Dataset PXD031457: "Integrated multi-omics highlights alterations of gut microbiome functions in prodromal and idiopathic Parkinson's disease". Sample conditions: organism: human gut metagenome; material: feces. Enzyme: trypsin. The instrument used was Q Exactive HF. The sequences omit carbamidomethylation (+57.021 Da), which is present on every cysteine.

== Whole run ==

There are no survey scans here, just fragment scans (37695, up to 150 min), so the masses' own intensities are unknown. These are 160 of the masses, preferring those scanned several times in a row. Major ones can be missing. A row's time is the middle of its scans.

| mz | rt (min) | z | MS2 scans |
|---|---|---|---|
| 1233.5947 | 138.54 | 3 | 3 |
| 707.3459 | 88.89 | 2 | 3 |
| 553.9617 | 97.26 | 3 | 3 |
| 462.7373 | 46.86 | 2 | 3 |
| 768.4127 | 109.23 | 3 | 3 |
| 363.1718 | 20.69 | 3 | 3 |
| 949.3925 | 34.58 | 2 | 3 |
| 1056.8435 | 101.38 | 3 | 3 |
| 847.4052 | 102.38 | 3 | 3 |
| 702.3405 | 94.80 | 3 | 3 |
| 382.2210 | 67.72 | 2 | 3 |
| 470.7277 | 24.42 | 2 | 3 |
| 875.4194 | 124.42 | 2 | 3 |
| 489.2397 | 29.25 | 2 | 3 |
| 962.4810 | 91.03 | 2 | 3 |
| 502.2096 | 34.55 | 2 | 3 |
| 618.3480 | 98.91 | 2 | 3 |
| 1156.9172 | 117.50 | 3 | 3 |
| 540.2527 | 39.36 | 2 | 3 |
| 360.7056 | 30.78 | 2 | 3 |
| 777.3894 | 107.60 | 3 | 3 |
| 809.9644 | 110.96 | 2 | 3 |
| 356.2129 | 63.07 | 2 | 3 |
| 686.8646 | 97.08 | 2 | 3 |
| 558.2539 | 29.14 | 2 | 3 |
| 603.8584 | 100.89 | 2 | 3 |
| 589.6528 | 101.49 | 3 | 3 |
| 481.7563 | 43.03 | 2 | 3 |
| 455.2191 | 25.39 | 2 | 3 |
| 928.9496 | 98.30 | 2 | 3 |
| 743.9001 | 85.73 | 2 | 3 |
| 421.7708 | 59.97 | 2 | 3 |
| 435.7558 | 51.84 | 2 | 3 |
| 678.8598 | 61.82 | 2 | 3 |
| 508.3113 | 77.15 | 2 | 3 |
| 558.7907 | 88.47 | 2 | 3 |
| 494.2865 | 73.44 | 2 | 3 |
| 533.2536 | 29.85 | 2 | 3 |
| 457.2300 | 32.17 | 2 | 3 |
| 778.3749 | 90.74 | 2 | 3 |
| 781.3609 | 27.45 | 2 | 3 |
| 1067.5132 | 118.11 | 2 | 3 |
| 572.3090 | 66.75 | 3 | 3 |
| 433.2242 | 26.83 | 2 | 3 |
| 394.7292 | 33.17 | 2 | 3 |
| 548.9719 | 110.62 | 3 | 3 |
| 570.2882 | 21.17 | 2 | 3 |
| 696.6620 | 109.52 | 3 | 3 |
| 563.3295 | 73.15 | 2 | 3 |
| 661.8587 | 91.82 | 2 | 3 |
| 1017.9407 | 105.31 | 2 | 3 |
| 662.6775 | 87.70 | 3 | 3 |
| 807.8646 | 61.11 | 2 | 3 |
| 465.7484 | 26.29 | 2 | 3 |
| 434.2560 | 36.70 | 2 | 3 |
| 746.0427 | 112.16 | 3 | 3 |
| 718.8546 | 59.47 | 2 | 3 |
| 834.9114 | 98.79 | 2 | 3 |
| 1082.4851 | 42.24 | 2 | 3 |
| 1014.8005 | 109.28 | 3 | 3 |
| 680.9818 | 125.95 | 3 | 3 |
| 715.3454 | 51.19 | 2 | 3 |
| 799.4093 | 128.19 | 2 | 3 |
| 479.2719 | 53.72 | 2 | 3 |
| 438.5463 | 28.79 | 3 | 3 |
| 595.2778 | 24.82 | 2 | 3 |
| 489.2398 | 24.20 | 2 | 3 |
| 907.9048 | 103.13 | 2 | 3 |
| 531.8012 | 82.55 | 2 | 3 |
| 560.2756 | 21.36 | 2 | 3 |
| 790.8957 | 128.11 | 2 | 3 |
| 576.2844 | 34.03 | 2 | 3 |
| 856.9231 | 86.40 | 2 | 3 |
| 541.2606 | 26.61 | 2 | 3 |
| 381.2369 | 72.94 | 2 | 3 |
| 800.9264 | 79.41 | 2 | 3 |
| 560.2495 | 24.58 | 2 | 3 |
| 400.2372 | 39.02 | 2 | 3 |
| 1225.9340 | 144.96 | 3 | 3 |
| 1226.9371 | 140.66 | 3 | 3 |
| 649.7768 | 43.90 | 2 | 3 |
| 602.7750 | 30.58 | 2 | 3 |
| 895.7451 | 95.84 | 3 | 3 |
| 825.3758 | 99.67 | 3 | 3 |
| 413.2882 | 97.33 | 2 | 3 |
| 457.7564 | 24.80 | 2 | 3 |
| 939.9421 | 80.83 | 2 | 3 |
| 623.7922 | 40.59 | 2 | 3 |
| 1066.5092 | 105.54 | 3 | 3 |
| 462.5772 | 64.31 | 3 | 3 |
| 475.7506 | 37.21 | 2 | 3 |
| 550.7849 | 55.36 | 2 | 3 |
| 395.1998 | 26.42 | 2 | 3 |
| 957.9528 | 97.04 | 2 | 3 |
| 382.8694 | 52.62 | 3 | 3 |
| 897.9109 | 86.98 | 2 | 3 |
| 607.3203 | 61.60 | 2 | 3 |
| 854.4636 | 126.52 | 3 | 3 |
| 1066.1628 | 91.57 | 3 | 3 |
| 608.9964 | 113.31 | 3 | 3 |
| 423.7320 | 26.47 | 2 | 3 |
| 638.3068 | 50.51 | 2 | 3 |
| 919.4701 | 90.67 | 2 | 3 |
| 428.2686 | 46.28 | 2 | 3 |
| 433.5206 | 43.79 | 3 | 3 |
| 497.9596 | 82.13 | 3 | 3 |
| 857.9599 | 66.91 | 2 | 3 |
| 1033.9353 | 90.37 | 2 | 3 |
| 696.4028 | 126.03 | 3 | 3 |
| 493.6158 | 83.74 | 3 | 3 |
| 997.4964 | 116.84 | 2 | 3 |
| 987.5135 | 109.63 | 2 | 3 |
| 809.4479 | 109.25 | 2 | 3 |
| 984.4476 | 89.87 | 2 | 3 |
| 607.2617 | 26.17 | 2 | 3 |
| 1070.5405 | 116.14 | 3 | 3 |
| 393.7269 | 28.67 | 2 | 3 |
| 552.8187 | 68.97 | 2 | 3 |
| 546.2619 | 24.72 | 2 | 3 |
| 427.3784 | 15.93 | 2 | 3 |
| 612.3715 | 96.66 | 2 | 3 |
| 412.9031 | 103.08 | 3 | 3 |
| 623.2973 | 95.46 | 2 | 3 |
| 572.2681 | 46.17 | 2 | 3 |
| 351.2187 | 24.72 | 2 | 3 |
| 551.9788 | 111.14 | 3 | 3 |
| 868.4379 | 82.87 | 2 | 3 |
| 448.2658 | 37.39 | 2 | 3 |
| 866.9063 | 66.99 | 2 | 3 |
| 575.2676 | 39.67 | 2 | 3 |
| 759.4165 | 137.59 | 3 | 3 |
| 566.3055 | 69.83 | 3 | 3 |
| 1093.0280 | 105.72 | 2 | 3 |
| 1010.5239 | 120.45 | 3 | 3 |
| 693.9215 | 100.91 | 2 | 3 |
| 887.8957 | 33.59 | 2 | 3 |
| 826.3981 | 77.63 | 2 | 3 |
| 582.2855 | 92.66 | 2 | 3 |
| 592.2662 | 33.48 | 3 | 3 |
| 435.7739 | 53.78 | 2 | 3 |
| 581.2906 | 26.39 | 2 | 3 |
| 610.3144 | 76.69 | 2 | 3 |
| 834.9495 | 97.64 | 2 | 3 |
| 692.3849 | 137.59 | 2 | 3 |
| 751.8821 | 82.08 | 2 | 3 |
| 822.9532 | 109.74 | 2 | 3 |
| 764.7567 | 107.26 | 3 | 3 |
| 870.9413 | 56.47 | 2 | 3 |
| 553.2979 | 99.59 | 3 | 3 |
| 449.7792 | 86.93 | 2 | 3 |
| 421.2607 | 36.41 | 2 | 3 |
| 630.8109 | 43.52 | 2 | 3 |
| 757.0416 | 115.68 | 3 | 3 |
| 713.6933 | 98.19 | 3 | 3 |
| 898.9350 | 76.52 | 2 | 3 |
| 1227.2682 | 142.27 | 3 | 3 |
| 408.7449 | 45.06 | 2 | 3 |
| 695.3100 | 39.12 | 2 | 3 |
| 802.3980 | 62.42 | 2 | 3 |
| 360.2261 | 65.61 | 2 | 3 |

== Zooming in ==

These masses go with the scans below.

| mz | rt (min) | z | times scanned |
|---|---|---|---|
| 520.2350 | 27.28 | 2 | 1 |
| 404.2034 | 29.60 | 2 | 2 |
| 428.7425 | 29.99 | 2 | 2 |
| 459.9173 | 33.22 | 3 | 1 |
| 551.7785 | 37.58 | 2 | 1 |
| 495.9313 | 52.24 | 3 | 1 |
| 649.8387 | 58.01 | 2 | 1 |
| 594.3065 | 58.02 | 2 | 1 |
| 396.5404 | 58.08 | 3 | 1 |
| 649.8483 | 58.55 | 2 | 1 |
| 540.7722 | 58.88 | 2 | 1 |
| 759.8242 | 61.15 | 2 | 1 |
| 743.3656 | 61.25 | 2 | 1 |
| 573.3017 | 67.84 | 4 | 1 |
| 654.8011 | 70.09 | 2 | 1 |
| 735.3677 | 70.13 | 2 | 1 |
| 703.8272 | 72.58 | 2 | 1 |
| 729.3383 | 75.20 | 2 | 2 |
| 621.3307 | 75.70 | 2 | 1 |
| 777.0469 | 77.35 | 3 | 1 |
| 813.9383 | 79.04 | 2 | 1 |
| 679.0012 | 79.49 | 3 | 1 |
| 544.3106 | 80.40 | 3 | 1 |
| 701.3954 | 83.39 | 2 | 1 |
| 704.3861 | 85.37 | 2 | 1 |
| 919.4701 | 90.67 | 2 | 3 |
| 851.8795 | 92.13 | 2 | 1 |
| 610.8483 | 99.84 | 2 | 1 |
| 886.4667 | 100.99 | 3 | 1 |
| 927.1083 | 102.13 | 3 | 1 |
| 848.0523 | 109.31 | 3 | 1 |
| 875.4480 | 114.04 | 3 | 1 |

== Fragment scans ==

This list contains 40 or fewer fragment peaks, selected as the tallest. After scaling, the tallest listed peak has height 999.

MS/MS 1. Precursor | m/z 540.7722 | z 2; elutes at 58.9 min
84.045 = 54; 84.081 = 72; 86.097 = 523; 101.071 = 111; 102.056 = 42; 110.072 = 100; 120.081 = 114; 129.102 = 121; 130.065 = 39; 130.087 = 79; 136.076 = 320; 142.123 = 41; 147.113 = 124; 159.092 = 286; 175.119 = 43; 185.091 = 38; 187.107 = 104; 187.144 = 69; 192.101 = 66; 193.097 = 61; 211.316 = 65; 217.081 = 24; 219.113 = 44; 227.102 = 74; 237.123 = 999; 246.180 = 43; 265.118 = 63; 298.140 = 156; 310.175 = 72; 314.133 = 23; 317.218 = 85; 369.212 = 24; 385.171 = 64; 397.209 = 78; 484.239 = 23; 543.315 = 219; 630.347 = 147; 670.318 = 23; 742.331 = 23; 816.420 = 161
Match: TYWSPEAVK (prob. 99%)
Assignments: [(84.045, "imm. E-H2O"), (84.081, "imm. K-NH3"), (102.056, "imm. E"), (129.102, "y1-H2O"), (130.087, "y1-NH3"), (136.076, "imm. Y"), (147.113, "y1"), (159.092, "imm. W"), (185.091, "internal SP"), (227.102, "internal PE"), (237.123, "a2"), (246.180, "y2"), (265.118, "b2"), (298.140, "internal PEA"), (314.133, "internal SPE"), (317.218, "y3"), (385.171, "internal SPEA"), (397.209, "internal PEAV"), (543.315, "y5"), (630.347, "y6"), (816.420, "y7")]

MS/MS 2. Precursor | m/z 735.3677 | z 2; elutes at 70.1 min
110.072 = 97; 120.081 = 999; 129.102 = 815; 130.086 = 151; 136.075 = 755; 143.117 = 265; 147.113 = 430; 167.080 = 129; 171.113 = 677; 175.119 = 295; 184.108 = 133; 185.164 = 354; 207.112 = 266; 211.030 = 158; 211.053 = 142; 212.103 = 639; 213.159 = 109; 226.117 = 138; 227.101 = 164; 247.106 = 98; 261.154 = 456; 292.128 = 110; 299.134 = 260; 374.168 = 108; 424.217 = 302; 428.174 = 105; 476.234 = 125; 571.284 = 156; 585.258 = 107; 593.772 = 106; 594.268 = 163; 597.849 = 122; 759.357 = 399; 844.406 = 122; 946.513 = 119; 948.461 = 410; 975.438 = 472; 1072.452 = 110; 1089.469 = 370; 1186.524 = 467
Match: IGLPNSESTFYNK (prob. 99%)
Assignments: [(120.081, "imm. F"), (129.102, "y1-H2O"), (130.086, "y1-NH3"), (136.075, "imm. Y"), (143.117, "a2"), (147.113, "y1"), (171.113, "b2"), (184.108, "internal PN-CO"), (212.103, "internal PN"), (261.154, "y2"), (299.134, "internal PNS"), (424.217, "y3"), (428.174, "internal PNSE"), (571.284, "y4"), (585.258, "y10-NH3²⁺"), (593.772, "y10²⁺"), (759.357, "y6"), (975.438, "y8"), (1072.452, "y9-NH3"), (1089.469, "y9"), (1186.524, "y10")]

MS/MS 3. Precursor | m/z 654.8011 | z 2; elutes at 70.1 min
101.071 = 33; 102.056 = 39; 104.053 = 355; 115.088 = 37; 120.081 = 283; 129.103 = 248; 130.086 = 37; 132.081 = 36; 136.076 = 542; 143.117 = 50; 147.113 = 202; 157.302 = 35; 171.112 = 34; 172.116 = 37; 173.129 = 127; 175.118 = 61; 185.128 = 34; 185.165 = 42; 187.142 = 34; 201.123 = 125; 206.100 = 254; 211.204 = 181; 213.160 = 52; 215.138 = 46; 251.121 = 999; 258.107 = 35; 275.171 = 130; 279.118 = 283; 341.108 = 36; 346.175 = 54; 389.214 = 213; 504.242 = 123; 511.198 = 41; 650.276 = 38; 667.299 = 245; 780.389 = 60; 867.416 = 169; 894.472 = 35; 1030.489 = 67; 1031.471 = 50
Match: MFYSIYDNGAK (prob. 99%)
Assignments: [(104.053, "imm. M"), (120.081, "imm. F"), (129.103, "y1-H2O"), (130.086, "y1-NH3"), (136.076, "imm. Y"), (147.113, "y1"), (201.123, "y2-NH3"), (251.121, "a2"), (275.171, "y3"), (279.118, "b2"), (389.214, "y4"), (504.242, "y5"), (511.198, "b4-H2O"), (650.276, "y6-NH3"), (667.299, "y6"), (780.389, "y7"), (867.416, "y8"), (1030.489, "y9")]

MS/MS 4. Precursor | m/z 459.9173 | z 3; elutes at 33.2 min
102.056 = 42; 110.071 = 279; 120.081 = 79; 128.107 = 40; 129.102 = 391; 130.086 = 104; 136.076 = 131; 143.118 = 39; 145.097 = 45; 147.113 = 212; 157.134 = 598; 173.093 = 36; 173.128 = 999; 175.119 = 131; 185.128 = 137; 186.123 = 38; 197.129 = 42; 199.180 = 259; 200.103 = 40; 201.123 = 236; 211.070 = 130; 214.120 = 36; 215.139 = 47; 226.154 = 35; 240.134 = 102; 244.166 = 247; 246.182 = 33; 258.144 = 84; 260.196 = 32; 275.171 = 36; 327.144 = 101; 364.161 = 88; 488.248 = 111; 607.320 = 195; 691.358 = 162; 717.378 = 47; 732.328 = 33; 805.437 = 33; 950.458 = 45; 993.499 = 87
Match: AISIEEKPEHPK (prob. 90%)
Assignments: [(102.056, "imm. E"), (110.071, "imm. H"), (129.102, "y1-H2O"), (130.086, "y1-NH3"), (147.113, "y1"), (157.134, "a2"), (185.128, "b2"), (226.154, "y2-H2O"), (244.166, "y2"), (364.161, "internal PEH"), (488.248, "y8-H2O²⁺"), (607.320, "y5"), (993.499, "y8")]

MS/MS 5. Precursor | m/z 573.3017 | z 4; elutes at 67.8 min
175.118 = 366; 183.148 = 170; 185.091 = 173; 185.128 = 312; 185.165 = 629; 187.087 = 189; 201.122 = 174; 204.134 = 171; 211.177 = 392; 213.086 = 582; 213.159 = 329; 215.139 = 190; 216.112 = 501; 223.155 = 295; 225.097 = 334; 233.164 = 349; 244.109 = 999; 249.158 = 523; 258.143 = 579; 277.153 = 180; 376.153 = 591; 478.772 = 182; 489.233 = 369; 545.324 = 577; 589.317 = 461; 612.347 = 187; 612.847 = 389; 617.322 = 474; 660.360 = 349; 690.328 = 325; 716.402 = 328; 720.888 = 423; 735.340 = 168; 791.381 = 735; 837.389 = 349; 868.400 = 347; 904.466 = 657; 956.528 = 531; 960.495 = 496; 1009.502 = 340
Match: KPDYLVVSHLEPDHASNIQK (prob. 60%); else other (prob. 40%)
Assignments: [(244.109, "b4-NH3²⁺"), (258.143, "y2-NH3"), (617.322, "b5"), (660.360, "y6"), (716.402, "b6"), (1009.502, "y9")]

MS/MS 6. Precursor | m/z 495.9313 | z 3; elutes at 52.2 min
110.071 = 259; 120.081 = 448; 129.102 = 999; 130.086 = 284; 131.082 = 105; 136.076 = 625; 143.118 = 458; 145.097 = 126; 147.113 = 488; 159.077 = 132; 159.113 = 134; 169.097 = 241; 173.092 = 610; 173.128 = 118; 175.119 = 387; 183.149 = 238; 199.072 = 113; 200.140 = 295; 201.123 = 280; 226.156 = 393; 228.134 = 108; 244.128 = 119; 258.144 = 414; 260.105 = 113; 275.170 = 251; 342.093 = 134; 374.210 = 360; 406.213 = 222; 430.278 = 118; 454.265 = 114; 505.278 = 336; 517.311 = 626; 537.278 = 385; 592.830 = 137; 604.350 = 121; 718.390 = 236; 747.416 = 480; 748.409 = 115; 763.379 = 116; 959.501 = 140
Match: VSDPKEVVELDQK (prob. 90%)
Assignments: [(129.102, "y1-H2O"), (130.086, "y1-NH3"), (147.113, "y1"), (159.113, "a2"), (169.097, "b2-H2O"), (258.144, "y2-NH3"), (275.170, "y2"), (592.830, "y10²⁺"), (959.501, "y8")]

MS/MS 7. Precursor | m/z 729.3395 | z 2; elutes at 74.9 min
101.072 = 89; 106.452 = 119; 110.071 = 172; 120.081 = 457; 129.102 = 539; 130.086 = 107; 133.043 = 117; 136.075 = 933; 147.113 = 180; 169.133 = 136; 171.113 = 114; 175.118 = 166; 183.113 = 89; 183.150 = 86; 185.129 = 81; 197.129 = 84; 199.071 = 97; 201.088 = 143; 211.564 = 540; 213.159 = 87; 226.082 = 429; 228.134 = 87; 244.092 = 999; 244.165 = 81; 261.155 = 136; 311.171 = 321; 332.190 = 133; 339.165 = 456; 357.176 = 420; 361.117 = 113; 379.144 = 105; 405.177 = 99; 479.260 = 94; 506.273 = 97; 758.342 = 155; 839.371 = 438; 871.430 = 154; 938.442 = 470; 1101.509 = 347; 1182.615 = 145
Match: ENLYVAECFANK (prob. 99%)
Assignments: [(120.081, "imm. F"), (129.102, "y1-H2O"), (130.086, "y1-NH3"), (133.043, "imm. C(cam)"), (136.075, "imm. Y"), (147.113, "y1"), (171.113, "internal VA"), (201.088, "internal AE"), (226.082, "b2-H2O"), (228.134, "internal NL"), (244.092, "b2"), (261.155, "y2"), (332.190, "y3"), (339.165, "b3-H2O"), (357.176, "b3"), (361.117, "internal AEC"), (379.144, "internal CFA"), (479.260, "y4"), (839.371, "y7"), (938.442, "y8"), (1101.509, "y9")]

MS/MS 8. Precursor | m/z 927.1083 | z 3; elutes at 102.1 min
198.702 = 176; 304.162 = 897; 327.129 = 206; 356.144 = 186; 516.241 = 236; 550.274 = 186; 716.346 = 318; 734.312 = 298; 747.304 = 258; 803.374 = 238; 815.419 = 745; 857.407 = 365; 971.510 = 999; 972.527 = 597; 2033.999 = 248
Match: AGAESANYPFCTIDPNVGVVTVPDER picked at isotope +1 (prob. 60%); else other (prob. 40%)
Assignments: [(304.162, "y2"), (327.129, "internal DPN"), (516.241, "y4"), (716.346, "y6"), (734.312, "internal PFCTID"), (747.304, "b8-NH3"), (815.419, "y7"), (971.510, "y9")]

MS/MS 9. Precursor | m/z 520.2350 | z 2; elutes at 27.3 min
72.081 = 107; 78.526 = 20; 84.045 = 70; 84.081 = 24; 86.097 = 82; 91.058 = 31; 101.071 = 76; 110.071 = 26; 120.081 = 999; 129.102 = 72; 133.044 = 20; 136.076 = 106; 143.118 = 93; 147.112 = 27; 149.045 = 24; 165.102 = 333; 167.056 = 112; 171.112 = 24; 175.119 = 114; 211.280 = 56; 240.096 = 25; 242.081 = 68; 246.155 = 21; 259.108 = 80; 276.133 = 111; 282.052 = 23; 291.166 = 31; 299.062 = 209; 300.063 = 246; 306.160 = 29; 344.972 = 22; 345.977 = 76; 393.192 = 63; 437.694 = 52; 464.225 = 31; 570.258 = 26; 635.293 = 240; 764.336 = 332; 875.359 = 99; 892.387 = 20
Match: FQEGNASMR (prob. 99%)
Assignments: [(84.045, "imm. E-H2O"), (101.071, "imm. Q"), (120.081, "imm. F"), (175.119, "y1"), (259.108, "b2-NH3"), (276.133, "b2"), (306.160, "y2"), (393.192, "y3"), (437.694, "y8-H2O²⁺"), (464.225, "y4"), (635.293, "y6"), (764.336, "y7"), (875.359, "y8-NH3"), (892.387, "y8")]

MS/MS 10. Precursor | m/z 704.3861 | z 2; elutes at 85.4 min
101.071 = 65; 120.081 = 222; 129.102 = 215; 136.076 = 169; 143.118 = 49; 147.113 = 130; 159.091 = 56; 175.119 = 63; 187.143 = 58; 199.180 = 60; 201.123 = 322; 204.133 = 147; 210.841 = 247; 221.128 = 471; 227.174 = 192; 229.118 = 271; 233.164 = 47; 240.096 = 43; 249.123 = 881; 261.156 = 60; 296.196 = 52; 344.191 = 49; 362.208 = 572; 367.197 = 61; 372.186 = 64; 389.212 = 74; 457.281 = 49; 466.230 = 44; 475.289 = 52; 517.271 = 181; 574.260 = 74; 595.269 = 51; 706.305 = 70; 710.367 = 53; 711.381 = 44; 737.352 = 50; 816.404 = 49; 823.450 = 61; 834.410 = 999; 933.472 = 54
Match: TFILVPGYGAQGGK (prob. 99%)
Assignments: [(101.071, "imm. Q"), (120.081, "imm. F"), (129.102, "y1-H2O"), (136.076, "imm. Y"), (147.113, "y1"), (199.180, "internal IL-CO"), (204.133, "y2"), (221.128, "a2"), (227.174, "internal IL"), (249.123, "b2"), (261.156, "y3"), (344.191, "b3-H2O"), (362.208, "b3"), (372.186, "y4-NH3"), (389.212, "y4"), (457.281, "b4-H2O"), (475.289, "b4"), (517.271, "y6"), (574.260, "internal PGYGAQ"), (737.352, "y8"), (834.410, "y9"), (933.472, "y10")]

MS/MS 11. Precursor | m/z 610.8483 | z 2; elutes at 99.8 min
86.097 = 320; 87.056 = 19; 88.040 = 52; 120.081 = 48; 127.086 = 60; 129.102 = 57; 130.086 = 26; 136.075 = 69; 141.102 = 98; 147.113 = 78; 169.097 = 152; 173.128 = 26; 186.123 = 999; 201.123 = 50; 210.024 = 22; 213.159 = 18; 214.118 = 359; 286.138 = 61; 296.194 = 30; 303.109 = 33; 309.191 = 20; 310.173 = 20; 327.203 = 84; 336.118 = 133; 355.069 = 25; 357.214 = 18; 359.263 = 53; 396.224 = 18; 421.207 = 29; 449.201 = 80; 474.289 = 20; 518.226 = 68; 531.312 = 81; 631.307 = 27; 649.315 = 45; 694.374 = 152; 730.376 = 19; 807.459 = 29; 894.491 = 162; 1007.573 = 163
Match: NVLSIYGDLVK (prob. 99%)
Assignments: [(86.097, "imm. L/I"), (87.056, "a1"), (88.040, "imm. D"), (129.102, "y1-H2O"), (130.086, "y1-NH3"), (136.075, "imm. Y"), (147.113, "y1"), (173.128, "internal LS-CO"), (186.123, "a2"), (201.123, "internal LS"), (213.159, "internal VL"), (214.118, "b2"), (286.138, "internal GDL"), (309.191, "b3-H2O"), (310.173, "b3-NH3"), (327.203, "b3"), (336.118, "internal YGD"), (359.263, "y3"), (396.224, "b4-H2O"), (421.207, "internal SIYG"), (449.201, "internal IYGD"), (474.289, "y4"), (531.312, "y5"), (694.374, "y6"), (730.376, "b7-NH3"), (807.459, "y7"), (894.491, "y8"), (1007.573, "y9")]

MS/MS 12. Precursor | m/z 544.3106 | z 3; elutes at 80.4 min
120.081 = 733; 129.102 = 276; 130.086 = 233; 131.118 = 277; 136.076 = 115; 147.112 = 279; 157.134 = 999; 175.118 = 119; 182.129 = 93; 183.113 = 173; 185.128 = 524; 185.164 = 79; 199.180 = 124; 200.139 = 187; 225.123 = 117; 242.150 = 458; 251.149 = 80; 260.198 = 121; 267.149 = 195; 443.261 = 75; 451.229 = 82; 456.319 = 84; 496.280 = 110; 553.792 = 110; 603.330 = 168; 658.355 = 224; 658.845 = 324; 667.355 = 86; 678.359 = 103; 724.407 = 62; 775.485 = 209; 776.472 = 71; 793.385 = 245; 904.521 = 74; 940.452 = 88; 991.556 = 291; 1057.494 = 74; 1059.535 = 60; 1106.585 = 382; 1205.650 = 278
Match: ALLQVDSEYRPVLK (prob. 99%)
Assignments: [(129.102, "y1-H2O"), (130.086, "y1-NH3"), (136.076, "imm. Y"), (147.112, "y1"), (157.134, "a2"), (185.128, "b2"), (242.150, "internal LQ"), (260.198, "y2"), (456.319, "y4"), (496.280, "y8²⁺"), (553.792, "y9²⁺"), (603.330, "y10²⁺"), (658.355, "y11-H2O²⁺"), (658.845, "y11-NH3²⁺"), (667.355, "y11²⁺"), (775.485, "y6"), (904.521, "y7"), (991.556, "y8"), (1106.585, "y9"), (1205.650, "y10")]

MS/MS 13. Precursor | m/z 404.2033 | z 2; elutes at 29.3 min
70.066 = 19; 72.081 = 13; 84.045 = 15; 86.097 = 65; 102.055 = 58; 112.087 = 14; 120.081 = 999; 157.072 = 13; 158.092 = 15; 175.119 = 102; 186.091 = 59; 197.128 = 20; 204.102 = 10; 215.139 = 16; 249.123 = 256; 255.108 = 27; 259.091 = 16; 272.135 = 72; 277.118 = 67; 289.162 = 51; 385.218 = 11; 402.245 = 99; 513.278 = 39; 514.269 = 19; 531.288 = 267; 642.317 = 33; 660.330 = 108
Match: FEEAGVR (prob. 85%); else other (prob. 15%)
Assignments: [(72.081, "imm. V"), (84.045, "imm. E-H2O"), (102.055, "imm. E"), (112.087, "imm. R-NH3"), (120.081, "imm. F"), (158.092, "y1-NH3"), (175.119, "y1"), (249.123, "a2"), (259.091, "internal EE"), (277.118, "b2"), (385.218, "y4-NH3"), (402.245, "y4"), (513.278, "y5-H2O"), (531.288, "y5"), (642.317, "y6-H2O"), (660.330, "y6")]

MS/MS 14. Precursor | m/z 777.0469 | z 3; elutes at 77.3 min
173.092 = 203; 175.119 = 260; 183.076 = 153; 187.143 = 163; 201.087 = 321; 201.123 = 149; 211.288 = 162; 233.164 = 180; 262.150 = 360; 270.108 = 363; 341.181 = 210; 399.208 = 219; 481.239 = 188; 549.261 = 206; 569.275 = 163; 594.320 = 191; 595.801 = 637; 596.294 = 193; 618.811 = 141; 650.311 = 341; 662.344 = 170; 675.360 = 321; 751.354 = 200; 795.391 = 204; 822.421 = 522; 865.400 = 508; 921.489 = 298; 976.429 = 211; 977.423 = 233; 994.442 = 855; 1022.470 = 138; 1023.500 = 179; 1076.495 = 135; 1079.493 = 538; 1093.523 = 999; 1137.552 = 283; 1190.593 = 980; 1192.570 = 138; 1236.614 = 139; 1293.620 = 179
Match: unassigned

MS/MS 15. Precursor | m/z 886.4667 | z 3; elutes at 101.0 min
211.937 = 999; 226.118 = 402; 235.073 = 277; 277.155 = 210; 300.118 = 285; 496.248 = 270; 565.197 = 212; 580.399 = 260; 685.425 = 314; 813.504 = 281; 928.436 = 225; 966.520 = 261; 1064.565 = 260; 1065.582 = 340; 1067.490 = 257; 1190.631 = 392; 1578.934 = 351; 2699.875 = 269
Match: M(ox)STNDPSDLTPQSLINIKPVTAAVK picked at isotope +1 (prob. 60%); else other (prob. 40%)
Assignments: [(235.073, "b2"), (300.118, "internal DPS"), (565.197, "b5"), (685.425, "y7"), (813.504, "y8"), (1578.934, "y15")]

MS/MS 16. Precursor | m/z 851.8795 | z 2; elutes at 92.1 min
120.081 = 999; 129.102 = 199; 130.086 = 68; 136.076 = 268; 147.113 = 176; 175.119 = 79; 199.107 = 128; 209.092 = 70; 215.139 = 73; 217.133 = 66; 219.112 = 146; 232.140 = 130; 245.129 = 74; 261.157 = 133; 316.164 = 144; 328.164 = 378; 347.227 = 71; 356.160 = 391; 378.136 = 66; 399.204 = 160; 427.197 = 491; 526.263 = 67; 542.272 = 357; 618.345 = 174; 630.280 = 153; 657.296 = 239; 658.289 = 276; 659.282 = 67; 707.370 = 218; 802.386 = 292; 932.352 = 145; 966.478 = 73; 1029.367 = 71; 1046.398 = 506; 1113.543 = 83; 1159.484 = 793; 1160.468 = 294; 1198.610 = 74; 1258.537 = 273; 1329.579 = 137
Match: EPFAVINCDDFYGR (prob. 99%)
Assignments: [(120.081, "imm. F"), (136.076, "imm. Y"), (175.119, "y1"), (199.107, "a2"), (209.092, "b2-H2O"), (217.133, "internal PF-CO"), (219.112, "internal FA"), (232.140, "y2"), (245.129, "internal PF"), (316.164, "internal PFA"), (356.160, "b3-H2O"), (427.197, "b4-H2O"), (526.263, "b5-H2O"), (542.272, "y4"), (657.296, "y5"), (932.352, "y7"), (1029.367, "y8-NH3"), (1046.398, "y8"), (1159.484, "y9"), (1258.537, "y10"), (1329.579, "y11")]

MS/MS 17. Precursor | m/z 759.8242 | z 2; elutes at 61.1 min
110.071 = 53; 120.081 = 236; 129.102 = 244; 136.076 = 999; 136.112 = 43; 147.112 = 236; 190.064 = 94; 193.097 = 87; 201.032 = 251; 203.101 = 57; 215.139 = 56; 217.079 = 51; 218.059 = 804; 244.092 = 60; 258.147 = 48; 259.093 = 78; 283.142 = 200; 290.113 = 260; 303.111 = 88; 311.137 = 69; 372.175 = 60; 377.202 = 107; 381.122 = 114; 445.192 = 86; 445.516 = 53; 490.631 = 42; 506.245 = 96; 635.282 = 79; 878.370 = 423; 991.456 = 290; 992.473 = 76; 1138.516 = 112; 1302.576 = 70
Match: unidentified

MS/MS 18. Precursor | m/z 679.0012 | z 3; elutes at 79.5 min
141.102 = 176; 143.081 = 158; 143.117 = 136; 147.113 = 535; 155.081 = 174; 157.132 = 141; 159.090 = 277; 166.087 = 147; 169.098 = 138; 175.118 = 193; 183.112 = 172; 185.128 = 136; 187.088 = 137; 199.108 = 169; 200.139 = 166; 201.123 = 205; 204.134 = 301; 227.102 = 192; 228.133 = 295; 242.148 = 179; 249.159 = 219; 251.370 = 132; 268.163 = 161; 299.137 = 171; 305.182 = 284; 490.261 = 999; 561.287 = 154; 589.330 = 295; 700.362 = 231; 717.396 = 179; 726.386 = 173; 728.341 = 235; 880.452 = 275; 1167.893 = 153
Match: AAVENGWLAQDYQVGQTGK (prob. 99%)
Assignments: [(143.081, "b2"), (147.113, "y1"), (157.132, "internal LA-CO"), (159.090, "imm. W"), (185.128, "internal LA"), (200.139, "internal QV-CO"), (204.134, "y2"), (228.133, "internal QV"), (242.148, "b3"), (305.182, "y3"), (490.261, "y5"), (589.330, "y6"), (700.362, "y7-NH3"), (728.341, "b7"), (880.452, "y8")]

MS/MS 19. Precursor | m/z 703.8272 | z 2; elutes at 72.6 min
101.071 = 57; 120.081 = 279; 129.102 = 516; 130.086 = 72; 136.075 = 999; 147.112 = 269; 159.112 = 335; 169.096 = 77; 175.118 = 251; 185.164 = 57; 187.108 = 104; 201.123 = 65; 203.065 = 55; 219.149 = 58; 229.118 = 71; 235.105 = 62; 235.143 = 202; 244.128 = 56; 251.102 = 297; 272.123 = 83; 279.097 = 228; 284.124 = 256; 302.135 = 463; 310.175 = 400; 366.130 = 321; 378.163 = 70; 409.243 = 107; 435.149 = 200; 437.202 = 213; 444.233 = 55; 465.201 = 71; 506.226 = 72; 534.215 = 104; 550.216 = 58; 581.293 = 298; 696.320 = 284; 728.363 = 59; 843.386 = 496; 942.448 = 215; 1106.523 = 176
Match: VSDYVFDGDVYK (prob. 99%)
Assignments: [(120.081, "imm. F"), (129.102, "y1-H2O"), (130.086, "y1-NH3"), (136.075, "imm. Y"), (147.112, "y1"), (159.112, "a2"), (169.096, "b2-H2O"), (187.108, "b2"), (203.065, "internal SD"), (251.102, "internal DY-CO"), (272.123, "internal GDV"), (279.097, "internal DY"), (284.124, "b3-H2O"), (302.135, "b3"), (310.175, "y2"), (366.130, "internal SDY"), (378.163, "internal DYV"), (409.243, "y3"), (435.149, "internal FDGD"), (437.202, "a4"), (465.201, "b4"), (581.293, "y5"), (696.320, "y6"), (843.386, "y7"), (942.448, "y8")]

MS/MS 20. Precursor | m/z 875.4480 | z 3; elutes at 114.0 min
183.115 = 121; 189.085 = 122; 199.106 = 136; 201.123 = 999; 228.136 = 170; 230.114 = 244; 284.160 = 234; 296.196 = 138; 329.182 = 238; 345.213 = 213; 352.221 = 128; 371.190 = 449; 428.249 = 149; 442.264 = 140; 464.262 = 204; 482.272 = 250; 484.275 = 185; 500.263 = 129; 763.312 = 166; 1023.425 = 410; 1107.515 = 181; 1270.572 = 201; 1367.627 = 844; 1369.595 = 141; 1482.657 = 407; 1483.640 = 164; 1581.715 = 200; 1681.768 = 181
Match: TVSTILTQVVVDPYDEAFYHPTK picked at isotope +1 (prob. 90%)
Assignments: [(183.115, "b2-H2O"), (189.085, "internal ST"), (199.106, "internal PT"), (201.123, "b2"), (228.136, "internal QV"), (230.114, "internal TQ"), (329.182, "internal TQV"), (345.213, "y3"), (371.190, "b4-H2O"), (428.249, "internal TQVV"), (442.264, "internal LTQV"), (464.262, "y4-H2O"), (482.272, "y4"), (484.275, "b5-H2O"), (1107.515, "y9"), (1270.572, "y10"), (1367.627, "y11"), (1482.657, "y12"), (1581.715, "y13")]

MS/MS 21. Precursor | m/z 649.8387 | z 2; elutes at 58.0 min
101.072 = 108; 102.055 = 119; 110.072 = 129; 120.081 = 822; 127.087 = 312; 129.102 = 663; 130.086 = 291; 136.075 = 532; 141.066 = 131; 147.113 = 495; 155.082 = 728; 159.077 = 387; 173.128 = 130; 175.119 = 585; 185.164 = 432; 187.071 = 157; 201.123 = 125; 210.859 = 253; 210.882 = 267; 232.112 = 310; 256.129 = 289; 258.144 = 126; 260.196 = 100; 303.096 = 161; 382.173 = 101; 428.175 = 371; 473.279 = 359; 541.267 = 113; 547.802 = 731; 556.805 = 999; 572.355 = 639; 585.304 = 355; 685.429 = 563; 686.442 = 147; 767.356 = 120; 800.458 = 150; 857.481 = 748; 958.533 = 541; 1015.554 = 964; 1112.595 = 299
Match: GEPGTGDIVQAVR (prob. 99%)
Assignments: [(101.072, "imm. Q"), (102.055, "imm. E"), (127.087, "internal PG-CO"), (155.082, "internal PG"), (159.077, "a2"), (175.119, "y1"), (187.071, "b2"), (256.129, "a3"), (428.175, "internal PGTGD"), (473.279, "y4"), (547.802, "y11-H2O²⁺"), (556.805, "y11²⁺"), (572.355, "y5"), (685.429, "y6"), (800.458, "y7"), (857.481, "y8"), (958.533, "y9"), (1015.554, "y10"), (1112.595, "y11")]

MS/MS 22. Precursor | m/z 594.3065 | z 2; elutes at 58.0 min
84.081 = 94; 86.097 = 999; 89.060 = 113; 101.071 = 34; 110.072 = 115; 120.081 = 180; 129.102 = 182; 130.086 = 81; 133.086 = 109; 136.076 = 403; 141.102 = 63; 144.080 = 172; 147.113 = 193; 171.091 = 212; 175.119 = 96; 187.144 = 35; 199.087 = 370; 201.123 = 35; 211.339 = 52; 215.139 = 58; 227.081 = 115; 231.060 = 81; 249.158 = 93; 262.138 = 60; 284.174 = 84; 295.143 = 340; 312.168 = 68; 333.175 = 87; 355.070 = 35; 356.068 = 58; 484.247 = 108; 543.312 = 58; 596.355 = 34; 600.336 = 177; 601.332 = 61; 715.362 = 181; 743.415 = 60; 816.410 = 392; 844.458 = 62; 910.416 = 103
Match: DDITFAHGALK (prob. 99%)
Assignments: [(84.081, "imm. K-NH3"), (86.097, "imm. L/I"), (110.072, "imm. H"), (120.081, "imm. F"), (129.102, "y1-H2O"), (130.086, "y1-NH3"), (147.113, "y1"), (231.060, "b2"), (596.355, "y6"), (743.415, "y7"), (844.458, "y8"), (910.416, "b9-H2O")]

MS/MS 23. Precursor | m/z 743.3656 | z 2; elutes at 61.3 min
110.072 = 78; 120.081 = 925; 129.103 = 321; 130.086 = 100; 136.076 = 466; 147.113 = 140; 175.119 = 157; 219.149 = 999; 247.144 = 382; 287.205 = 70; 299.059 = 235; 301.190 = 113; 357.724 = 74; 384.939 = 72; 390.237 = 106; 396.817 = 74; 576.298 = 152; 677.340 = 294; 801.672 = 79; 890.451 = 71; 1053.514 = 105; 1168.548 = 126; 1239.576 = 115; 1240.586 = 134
Match: FVADYNVTGEAATK (prob. 99%)
Assignments: [(120.081, "imm. F"), (129.103, "y1-H2O"), (130.086, "y1-NH3"), (136.076, "imm. Y"), (147.113, "y1"), (219.149, "a2"), (247.144, "b2"), (301.190, "y3-H2O"), (390.237, "y4"), (576.298, "y6"), (677.340, "y7"), (890.451, "y9"), (1053.514, "y10"), (1168.548, "y11"), (1239.576, "y12"), (1240.586, "y12+i")]

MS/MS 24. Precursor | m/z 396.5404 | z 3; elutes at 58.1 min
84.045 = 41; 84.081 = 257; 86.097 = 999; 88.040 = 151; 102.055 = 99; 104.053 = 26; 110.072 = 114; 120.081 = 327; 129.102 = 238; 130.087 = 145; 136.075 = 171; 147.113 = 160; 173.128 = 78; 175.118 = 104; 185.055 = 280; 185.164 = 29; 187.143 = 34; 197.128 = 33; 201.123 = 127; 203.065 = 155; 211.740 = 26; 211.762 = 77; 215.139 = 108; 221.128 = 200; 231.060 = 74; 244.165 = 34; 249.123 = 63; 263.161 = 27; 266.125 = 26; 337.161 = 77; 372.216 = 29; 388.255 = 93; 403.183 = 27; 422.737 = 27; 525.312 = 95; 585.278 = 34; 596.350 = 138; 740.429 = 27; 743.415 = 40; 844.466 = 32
The same neutral mass as scan 22, at another charge and at about the same time. Shared peaks include that scan's b2, y1, y6, y7 and y8.
Match: DDITFAHGALK (prob. 99%)
Assignments: [(84.081, "imm. K-NH3"), (86.097, "imm. L/I"), (88.040, "a1"), (110.072, "imm. H"), (120.081, "imm. F"), (129.102, "y1-H2O"), (130.087, "y1-NH3"), (147.113, "y1"), (187.143, "internal IT-CO"), (197.128, "internal IT-H2O"), (203.065, "a2"), (215.139, "internal IT"), (221.128, "internal TF-CO"), (231.060, "b2"), (249.123, "internal TF"), (263.161, "y5²⁺"), (266.125, "internal AHG"), (337.161, "internal AHGA"), (372.216, "y7²⁺"), (388.255, "y4"), (422.737, "y8²⁺"), (525.312, "y5"), (596.350, "y6"), (743.415, "y7"), (844.466, "y8")]

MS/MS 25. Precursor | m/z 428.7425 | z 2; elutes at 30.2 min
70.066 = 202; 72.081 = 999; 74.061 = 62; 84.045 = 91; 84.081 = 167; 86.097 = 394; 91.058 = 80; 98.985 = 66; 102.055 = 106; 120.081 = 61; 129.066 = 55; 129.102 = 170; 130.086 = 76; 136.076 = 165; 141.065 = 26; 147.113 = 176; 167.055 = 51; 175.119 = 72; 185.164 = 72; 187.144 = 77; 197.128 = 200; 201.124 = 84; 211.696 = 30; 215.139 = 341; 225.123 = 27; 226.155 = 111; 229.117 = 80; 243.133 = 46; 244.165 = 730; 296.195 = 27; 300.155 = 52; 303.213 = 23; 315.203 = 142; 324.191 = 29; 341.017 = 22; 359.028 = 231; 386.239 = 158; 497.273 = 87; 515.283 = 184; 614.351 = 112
Match: ELVEAAPK (prob. 99%)
Assignments: [(70.066, "imm. P"), (72.081, "imm. V"), (84.045, "imm. E-H2O"), (84.081, "imm. K-NH3"), (86.097, "imm. L/I"), (102.055, "a1"), (129.102, "y1-H2O"), (130.086, "y1-NH3"), (147.113, "y1"), (201.124, "internal VE-CO"), (215.139, "a2"), (225.123, "b2-H2O"), (226.155, "y2-H2O"), (229.117, "internal VE"), (243.133, "b2"), (244.165, "y2"), (300.155, "internal VEA"), (315.203, "y3"), (324.191, "b3-H2O"), (386.239, "y4"), (497.273, "y5-H2O"), (515.283, "y5"), (614.351, "y6")]

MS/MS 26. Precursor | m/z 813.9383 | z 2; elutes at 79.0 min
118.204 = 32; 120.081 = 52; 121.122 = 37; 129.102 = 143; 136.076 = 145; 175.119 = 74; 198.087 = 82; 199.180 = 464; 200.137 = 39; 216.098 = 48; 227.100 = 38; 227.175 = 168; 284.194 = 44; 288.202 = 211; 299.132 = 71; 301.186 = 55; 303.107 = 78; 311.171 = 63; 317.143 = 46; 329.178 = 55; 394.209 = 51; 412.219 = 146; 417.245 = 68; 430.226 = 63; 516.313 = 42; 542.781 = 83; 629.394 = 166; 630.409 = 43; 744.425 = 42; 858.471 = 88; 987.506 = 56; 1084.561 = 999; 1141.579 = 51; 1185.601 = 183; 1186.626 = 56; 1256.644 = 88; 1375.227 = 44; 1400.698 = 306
Match: LIGSATPENDIVEIR (prob. 99%)
Assignments: [(175.119, "y1"), (198.087, "internal GSA-H2O"), (199.180, "a2"), (216.098, "internal GSA"), (227.100, "internal PE"), (227.175, "b2"), (284.194, "b3"), (288.202, "y2"), (317.143, "internal GSAT"), (329.178, "internal IGSA"), (417.245, "y3"), (516.313, "y4"), (542.781, "y9²⁺"), (629.394, "y5"), (744.425, "y6"), (858.471, "y7"), (987.506, "y8"), (1084.561, "y9"), (1185.601, "y10"), (1256.644, "y11"), (1400.698, "y13")]

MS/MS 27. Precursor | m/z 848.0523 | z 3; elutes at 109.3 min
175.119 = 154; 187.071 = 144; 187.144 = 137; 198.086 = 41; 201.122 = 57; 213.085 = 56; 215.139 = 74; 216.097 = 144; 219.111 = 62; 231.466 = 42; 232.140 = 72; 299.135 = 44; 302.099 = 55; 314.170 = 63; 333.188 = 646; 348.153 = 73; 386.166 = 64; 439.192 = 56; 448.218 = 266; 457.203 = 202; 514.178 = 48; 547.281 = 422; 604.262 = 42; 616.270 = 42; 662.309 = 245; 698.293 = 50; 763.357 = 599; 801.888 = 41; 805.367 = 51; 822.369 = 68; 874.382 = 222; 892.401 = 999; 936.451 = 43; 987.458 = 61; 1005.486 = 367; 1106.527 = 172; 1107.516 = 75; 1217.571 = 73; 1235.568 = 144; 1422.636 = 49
Match: STNTAFAELADGEETIETDVDTGR (prob. 99%)
Assignments: [(175.119, "y1"), (187.071, "internal AD"), (187.144, "internal TI-CO"), (215.139, "internal TI"), (216.097, "y4-NH3²⁺"), (219.111, "internal AF"), (232.140, "y2"), (302.099, "internal DGE"), (314.170, "internal AEL"), (333.188, "y3"), (348.153, "internal FAE"), (386.166, "b4-H2O"), (448.218, "y4"), (457.203, "b5-H2O"), (547.281, "y5"), (604.262, "b6-H2O"), (662.309, "y6"), (763.357, "y7"), (822.369, "b8"), (874.382, "y8-H2O"), (892.401, "y8"), (987.458, "y9-H2O"), (1005.486, "y9"), (1106.527, "y10"), (1217.571, "y11-H2O"), (1235.568, "y11")]

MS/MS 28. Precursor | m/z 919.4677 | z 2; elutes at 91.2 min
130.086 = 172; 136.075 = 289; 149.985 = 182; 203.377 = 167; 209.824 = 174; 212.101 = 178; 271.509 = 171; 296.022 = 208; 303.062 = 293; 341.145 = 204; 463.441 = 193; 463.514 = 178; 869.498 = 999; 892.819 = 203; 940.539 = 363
Match: SYTPEYRATAHKVADK picked at isotope +1 (prob. 45%); else other (prob. 55%)
Assignments: [(130.086, "y1-NH3"), (136.075, "imm. Y"), (869.498, "y8"), (940.539, "y9")]

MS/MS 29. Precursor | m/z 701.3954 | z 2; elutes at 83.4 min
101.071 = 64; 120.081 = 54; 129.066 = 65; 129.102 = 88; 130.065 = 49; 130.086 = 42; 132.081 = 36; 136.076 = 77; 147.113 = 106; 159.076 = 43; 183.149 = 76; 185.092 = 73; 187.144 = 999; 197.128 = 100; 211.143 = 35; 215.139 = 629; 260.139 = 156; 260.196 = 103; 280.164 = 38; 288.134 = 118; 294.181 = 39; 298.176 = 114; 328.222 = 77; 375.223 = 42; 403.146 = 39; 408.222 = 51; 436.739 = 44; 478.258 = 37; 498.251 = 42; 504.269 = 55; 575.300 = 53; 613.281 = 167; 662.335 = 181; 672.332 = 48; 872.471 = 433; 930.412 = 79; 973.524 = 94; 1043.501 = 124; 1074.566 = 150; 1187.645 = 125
Match: TILTTPISAEDLK (prob. 99%)
Assignments: [(129.102, "y1-H2O"), (130.086, "y1-NH3"), (147.113, "y1"), (159.076, "internal SA"), (183.149, "internal PI-CO"), (187.144, "a2"), (197.128, "b2-H2O"), (211.143, "internal PI"), (215.139, "b2"), (260.196, "y2"), (280.164, "internal PIS-H2O"), (298.176, "internal PIS"), (328.222, "b3"), (375.223, "y3"), (403.146, "internal SAED"), (436.739, "y8²⁺"), (478.258, "y9-H2O²⁺"), (498.251, "internal PISAE"), (504.269, "y4"), (575.300, "y5"), (613.281, "internal PISAED"), (662.335, "y6"), (872.471, "y8"), (973.524, "y9"), (1074.566, "y10"), (1187.645, "y11")]

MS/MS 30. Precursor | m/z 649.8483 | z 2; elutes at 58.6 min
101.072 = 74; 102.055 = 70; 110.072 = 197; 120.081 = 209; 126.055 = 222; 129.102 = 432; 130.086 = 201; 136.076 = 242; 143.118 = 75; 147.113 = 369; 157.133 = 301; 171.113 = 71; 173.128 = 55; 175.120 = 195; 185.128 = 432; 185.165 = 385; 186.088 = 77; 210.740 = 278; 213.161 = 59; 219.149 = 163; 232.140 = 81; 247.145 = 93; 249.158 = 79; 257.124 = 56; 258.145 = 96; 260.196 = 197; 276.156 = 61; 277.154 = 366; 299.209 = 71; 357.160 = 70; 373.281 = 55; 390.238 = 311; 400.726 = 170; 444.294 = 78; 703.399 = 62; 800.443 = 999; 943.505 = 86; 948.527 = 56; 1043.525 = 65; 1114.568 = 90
Match: IAANEPCVIVGR (prob. 99%)
Assignments: [(102.055, "imm. E"), (157.133, "a2"), (175.120, "y1"), (185.128, "b2"), (232.140, "y2"), (257.124, "internal AAN"), (357.160, "internal PCV"), (400.726, "y7²⁺"), (444.294, "y4"), (703.399, "y6"), (800.443, "y7"), (1043.525, "y9"), (1114.568, "y10")]

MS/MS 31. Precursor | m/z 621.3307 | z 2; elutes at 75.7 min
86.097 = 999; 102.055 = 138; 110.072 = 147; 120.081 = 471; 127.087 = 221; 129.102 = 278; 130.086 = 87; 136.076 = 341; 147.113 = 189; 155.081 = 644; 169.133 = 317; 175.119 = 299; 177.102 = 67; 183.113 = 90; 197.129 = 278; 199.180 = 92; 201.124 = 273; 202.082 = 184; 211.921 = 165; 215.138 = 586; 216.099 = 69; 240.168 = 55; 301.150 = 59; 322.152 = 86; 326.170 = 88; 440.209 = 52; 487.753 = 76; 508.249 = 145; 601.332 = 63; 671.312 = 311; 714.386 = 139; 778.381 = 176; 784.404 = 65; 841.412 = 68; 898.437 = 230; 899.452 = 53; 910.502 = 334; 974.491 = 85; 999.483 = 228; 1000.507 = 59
Match: unidentified
Some peaks fit a peptide that may have been co-isolated: ELTGGLYFGER (2+, m/z 621.31): y1 175.119, y4 508.249, y5 671.312, y6 784.404, y8 898.437, y9 999.483

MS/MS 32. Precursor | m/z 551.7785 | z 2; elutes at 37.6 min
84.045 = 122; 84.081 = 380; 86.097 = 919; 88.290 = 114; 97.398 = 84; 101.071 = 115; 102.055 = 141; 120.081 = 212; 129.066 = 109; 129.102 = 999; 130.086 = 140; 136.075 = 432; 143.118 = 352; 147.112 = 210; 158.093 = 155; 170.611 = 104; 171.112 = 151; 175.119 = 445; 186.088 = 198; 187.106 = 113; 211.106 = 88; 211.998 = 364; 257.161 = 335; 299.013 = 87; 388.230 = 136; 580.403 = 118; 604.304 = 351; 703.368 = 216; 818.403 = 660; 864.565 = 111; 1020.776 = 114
Match: GAGVDVSEVNR (prob. 98%)
Assignments: [(84.045, "imm. E-H2O"), (101.071, "a2"), (102.055, "imm. E"), (129.066, "b2"), (158.093, "a3"), (175.119, "y1"), (186.088, "b3"), (388.230, "y3"), (604.304, "y5"), (703.368, "y6"), (818.403, "y7")]

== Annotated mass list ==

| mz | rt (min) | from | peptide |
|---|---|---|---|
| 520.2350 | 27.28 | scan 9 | FQEGNASMR |
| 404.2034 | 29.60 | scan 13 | FEEAGVR |
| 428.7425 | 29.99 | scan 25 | ELVEAAPK |
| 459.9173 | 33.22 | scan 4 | AISIEEKPEHPK |
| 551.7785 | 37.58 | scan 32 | GAGVDVSEVNR |
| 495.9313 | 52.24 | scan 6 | VSDPKEVVELDQK |
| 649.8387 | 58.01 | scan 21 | GEPGTGDIVQAVR |
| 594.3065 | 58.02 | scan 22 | DDITFAHGALK |
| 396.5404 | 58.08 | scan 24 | DDITFAHGALK |
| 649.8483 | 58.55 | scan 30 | IAANEPCVIVGR |
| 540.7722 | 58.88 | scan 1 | TYWSPEAVK |
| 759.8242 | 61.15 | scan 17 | unknown |
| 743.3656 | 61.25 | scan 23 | FVADYNVTGEAATK |
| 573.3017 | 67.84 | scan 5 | KPDYLVVSHLEPDHASNIQK (uncertain) |
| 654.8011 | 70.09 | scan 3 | MFYSIYDNGAK |
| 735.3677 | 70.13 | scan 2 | IGLPNSESTFYNK |
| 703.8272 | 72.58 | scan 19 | VSDYVFDGDVYK |
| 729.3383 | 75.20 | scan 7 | ENLYVAECFANK |
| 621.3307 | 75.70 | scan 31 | unknown |
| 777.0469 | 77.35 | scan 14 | unknown |
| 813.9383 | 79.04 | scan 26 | LIGSATPENDIVEIR |
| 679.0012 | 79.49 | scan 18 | AAVENGWLAQDYQVGQTGK |
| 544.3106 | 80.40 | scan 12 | ALLQVDSEYRPVLK |
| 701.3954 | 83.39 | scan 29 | TILTTPISAEDLK |
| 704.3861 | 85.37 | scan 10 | TFILVPGYGAQGGK |
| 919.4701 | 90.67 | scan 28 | SYTPEYRATAHKVADK picked at isotope +1 (only a guess) |
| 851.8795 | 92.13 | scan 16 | EPFAVINCDDFYGR |
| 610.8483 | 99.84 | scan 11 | NVLSIYGDLVK |
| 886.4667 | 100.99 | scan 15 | M(ox)STNDPSDLTPQSLINIKPVTAAVK picked at isotope +1 (uncertain) |
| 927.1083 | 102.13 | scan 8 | AGAESANYPFCTIDPNVGVVTVPDER picked at isotope +1 (uncertain) |
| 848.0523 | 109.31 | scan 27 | STNTAFAELADGEETIETDVDTGR |
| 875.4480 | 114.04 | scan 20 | TVSTILTQVVVDPYDEAFYHPTK picked at isotope +1 |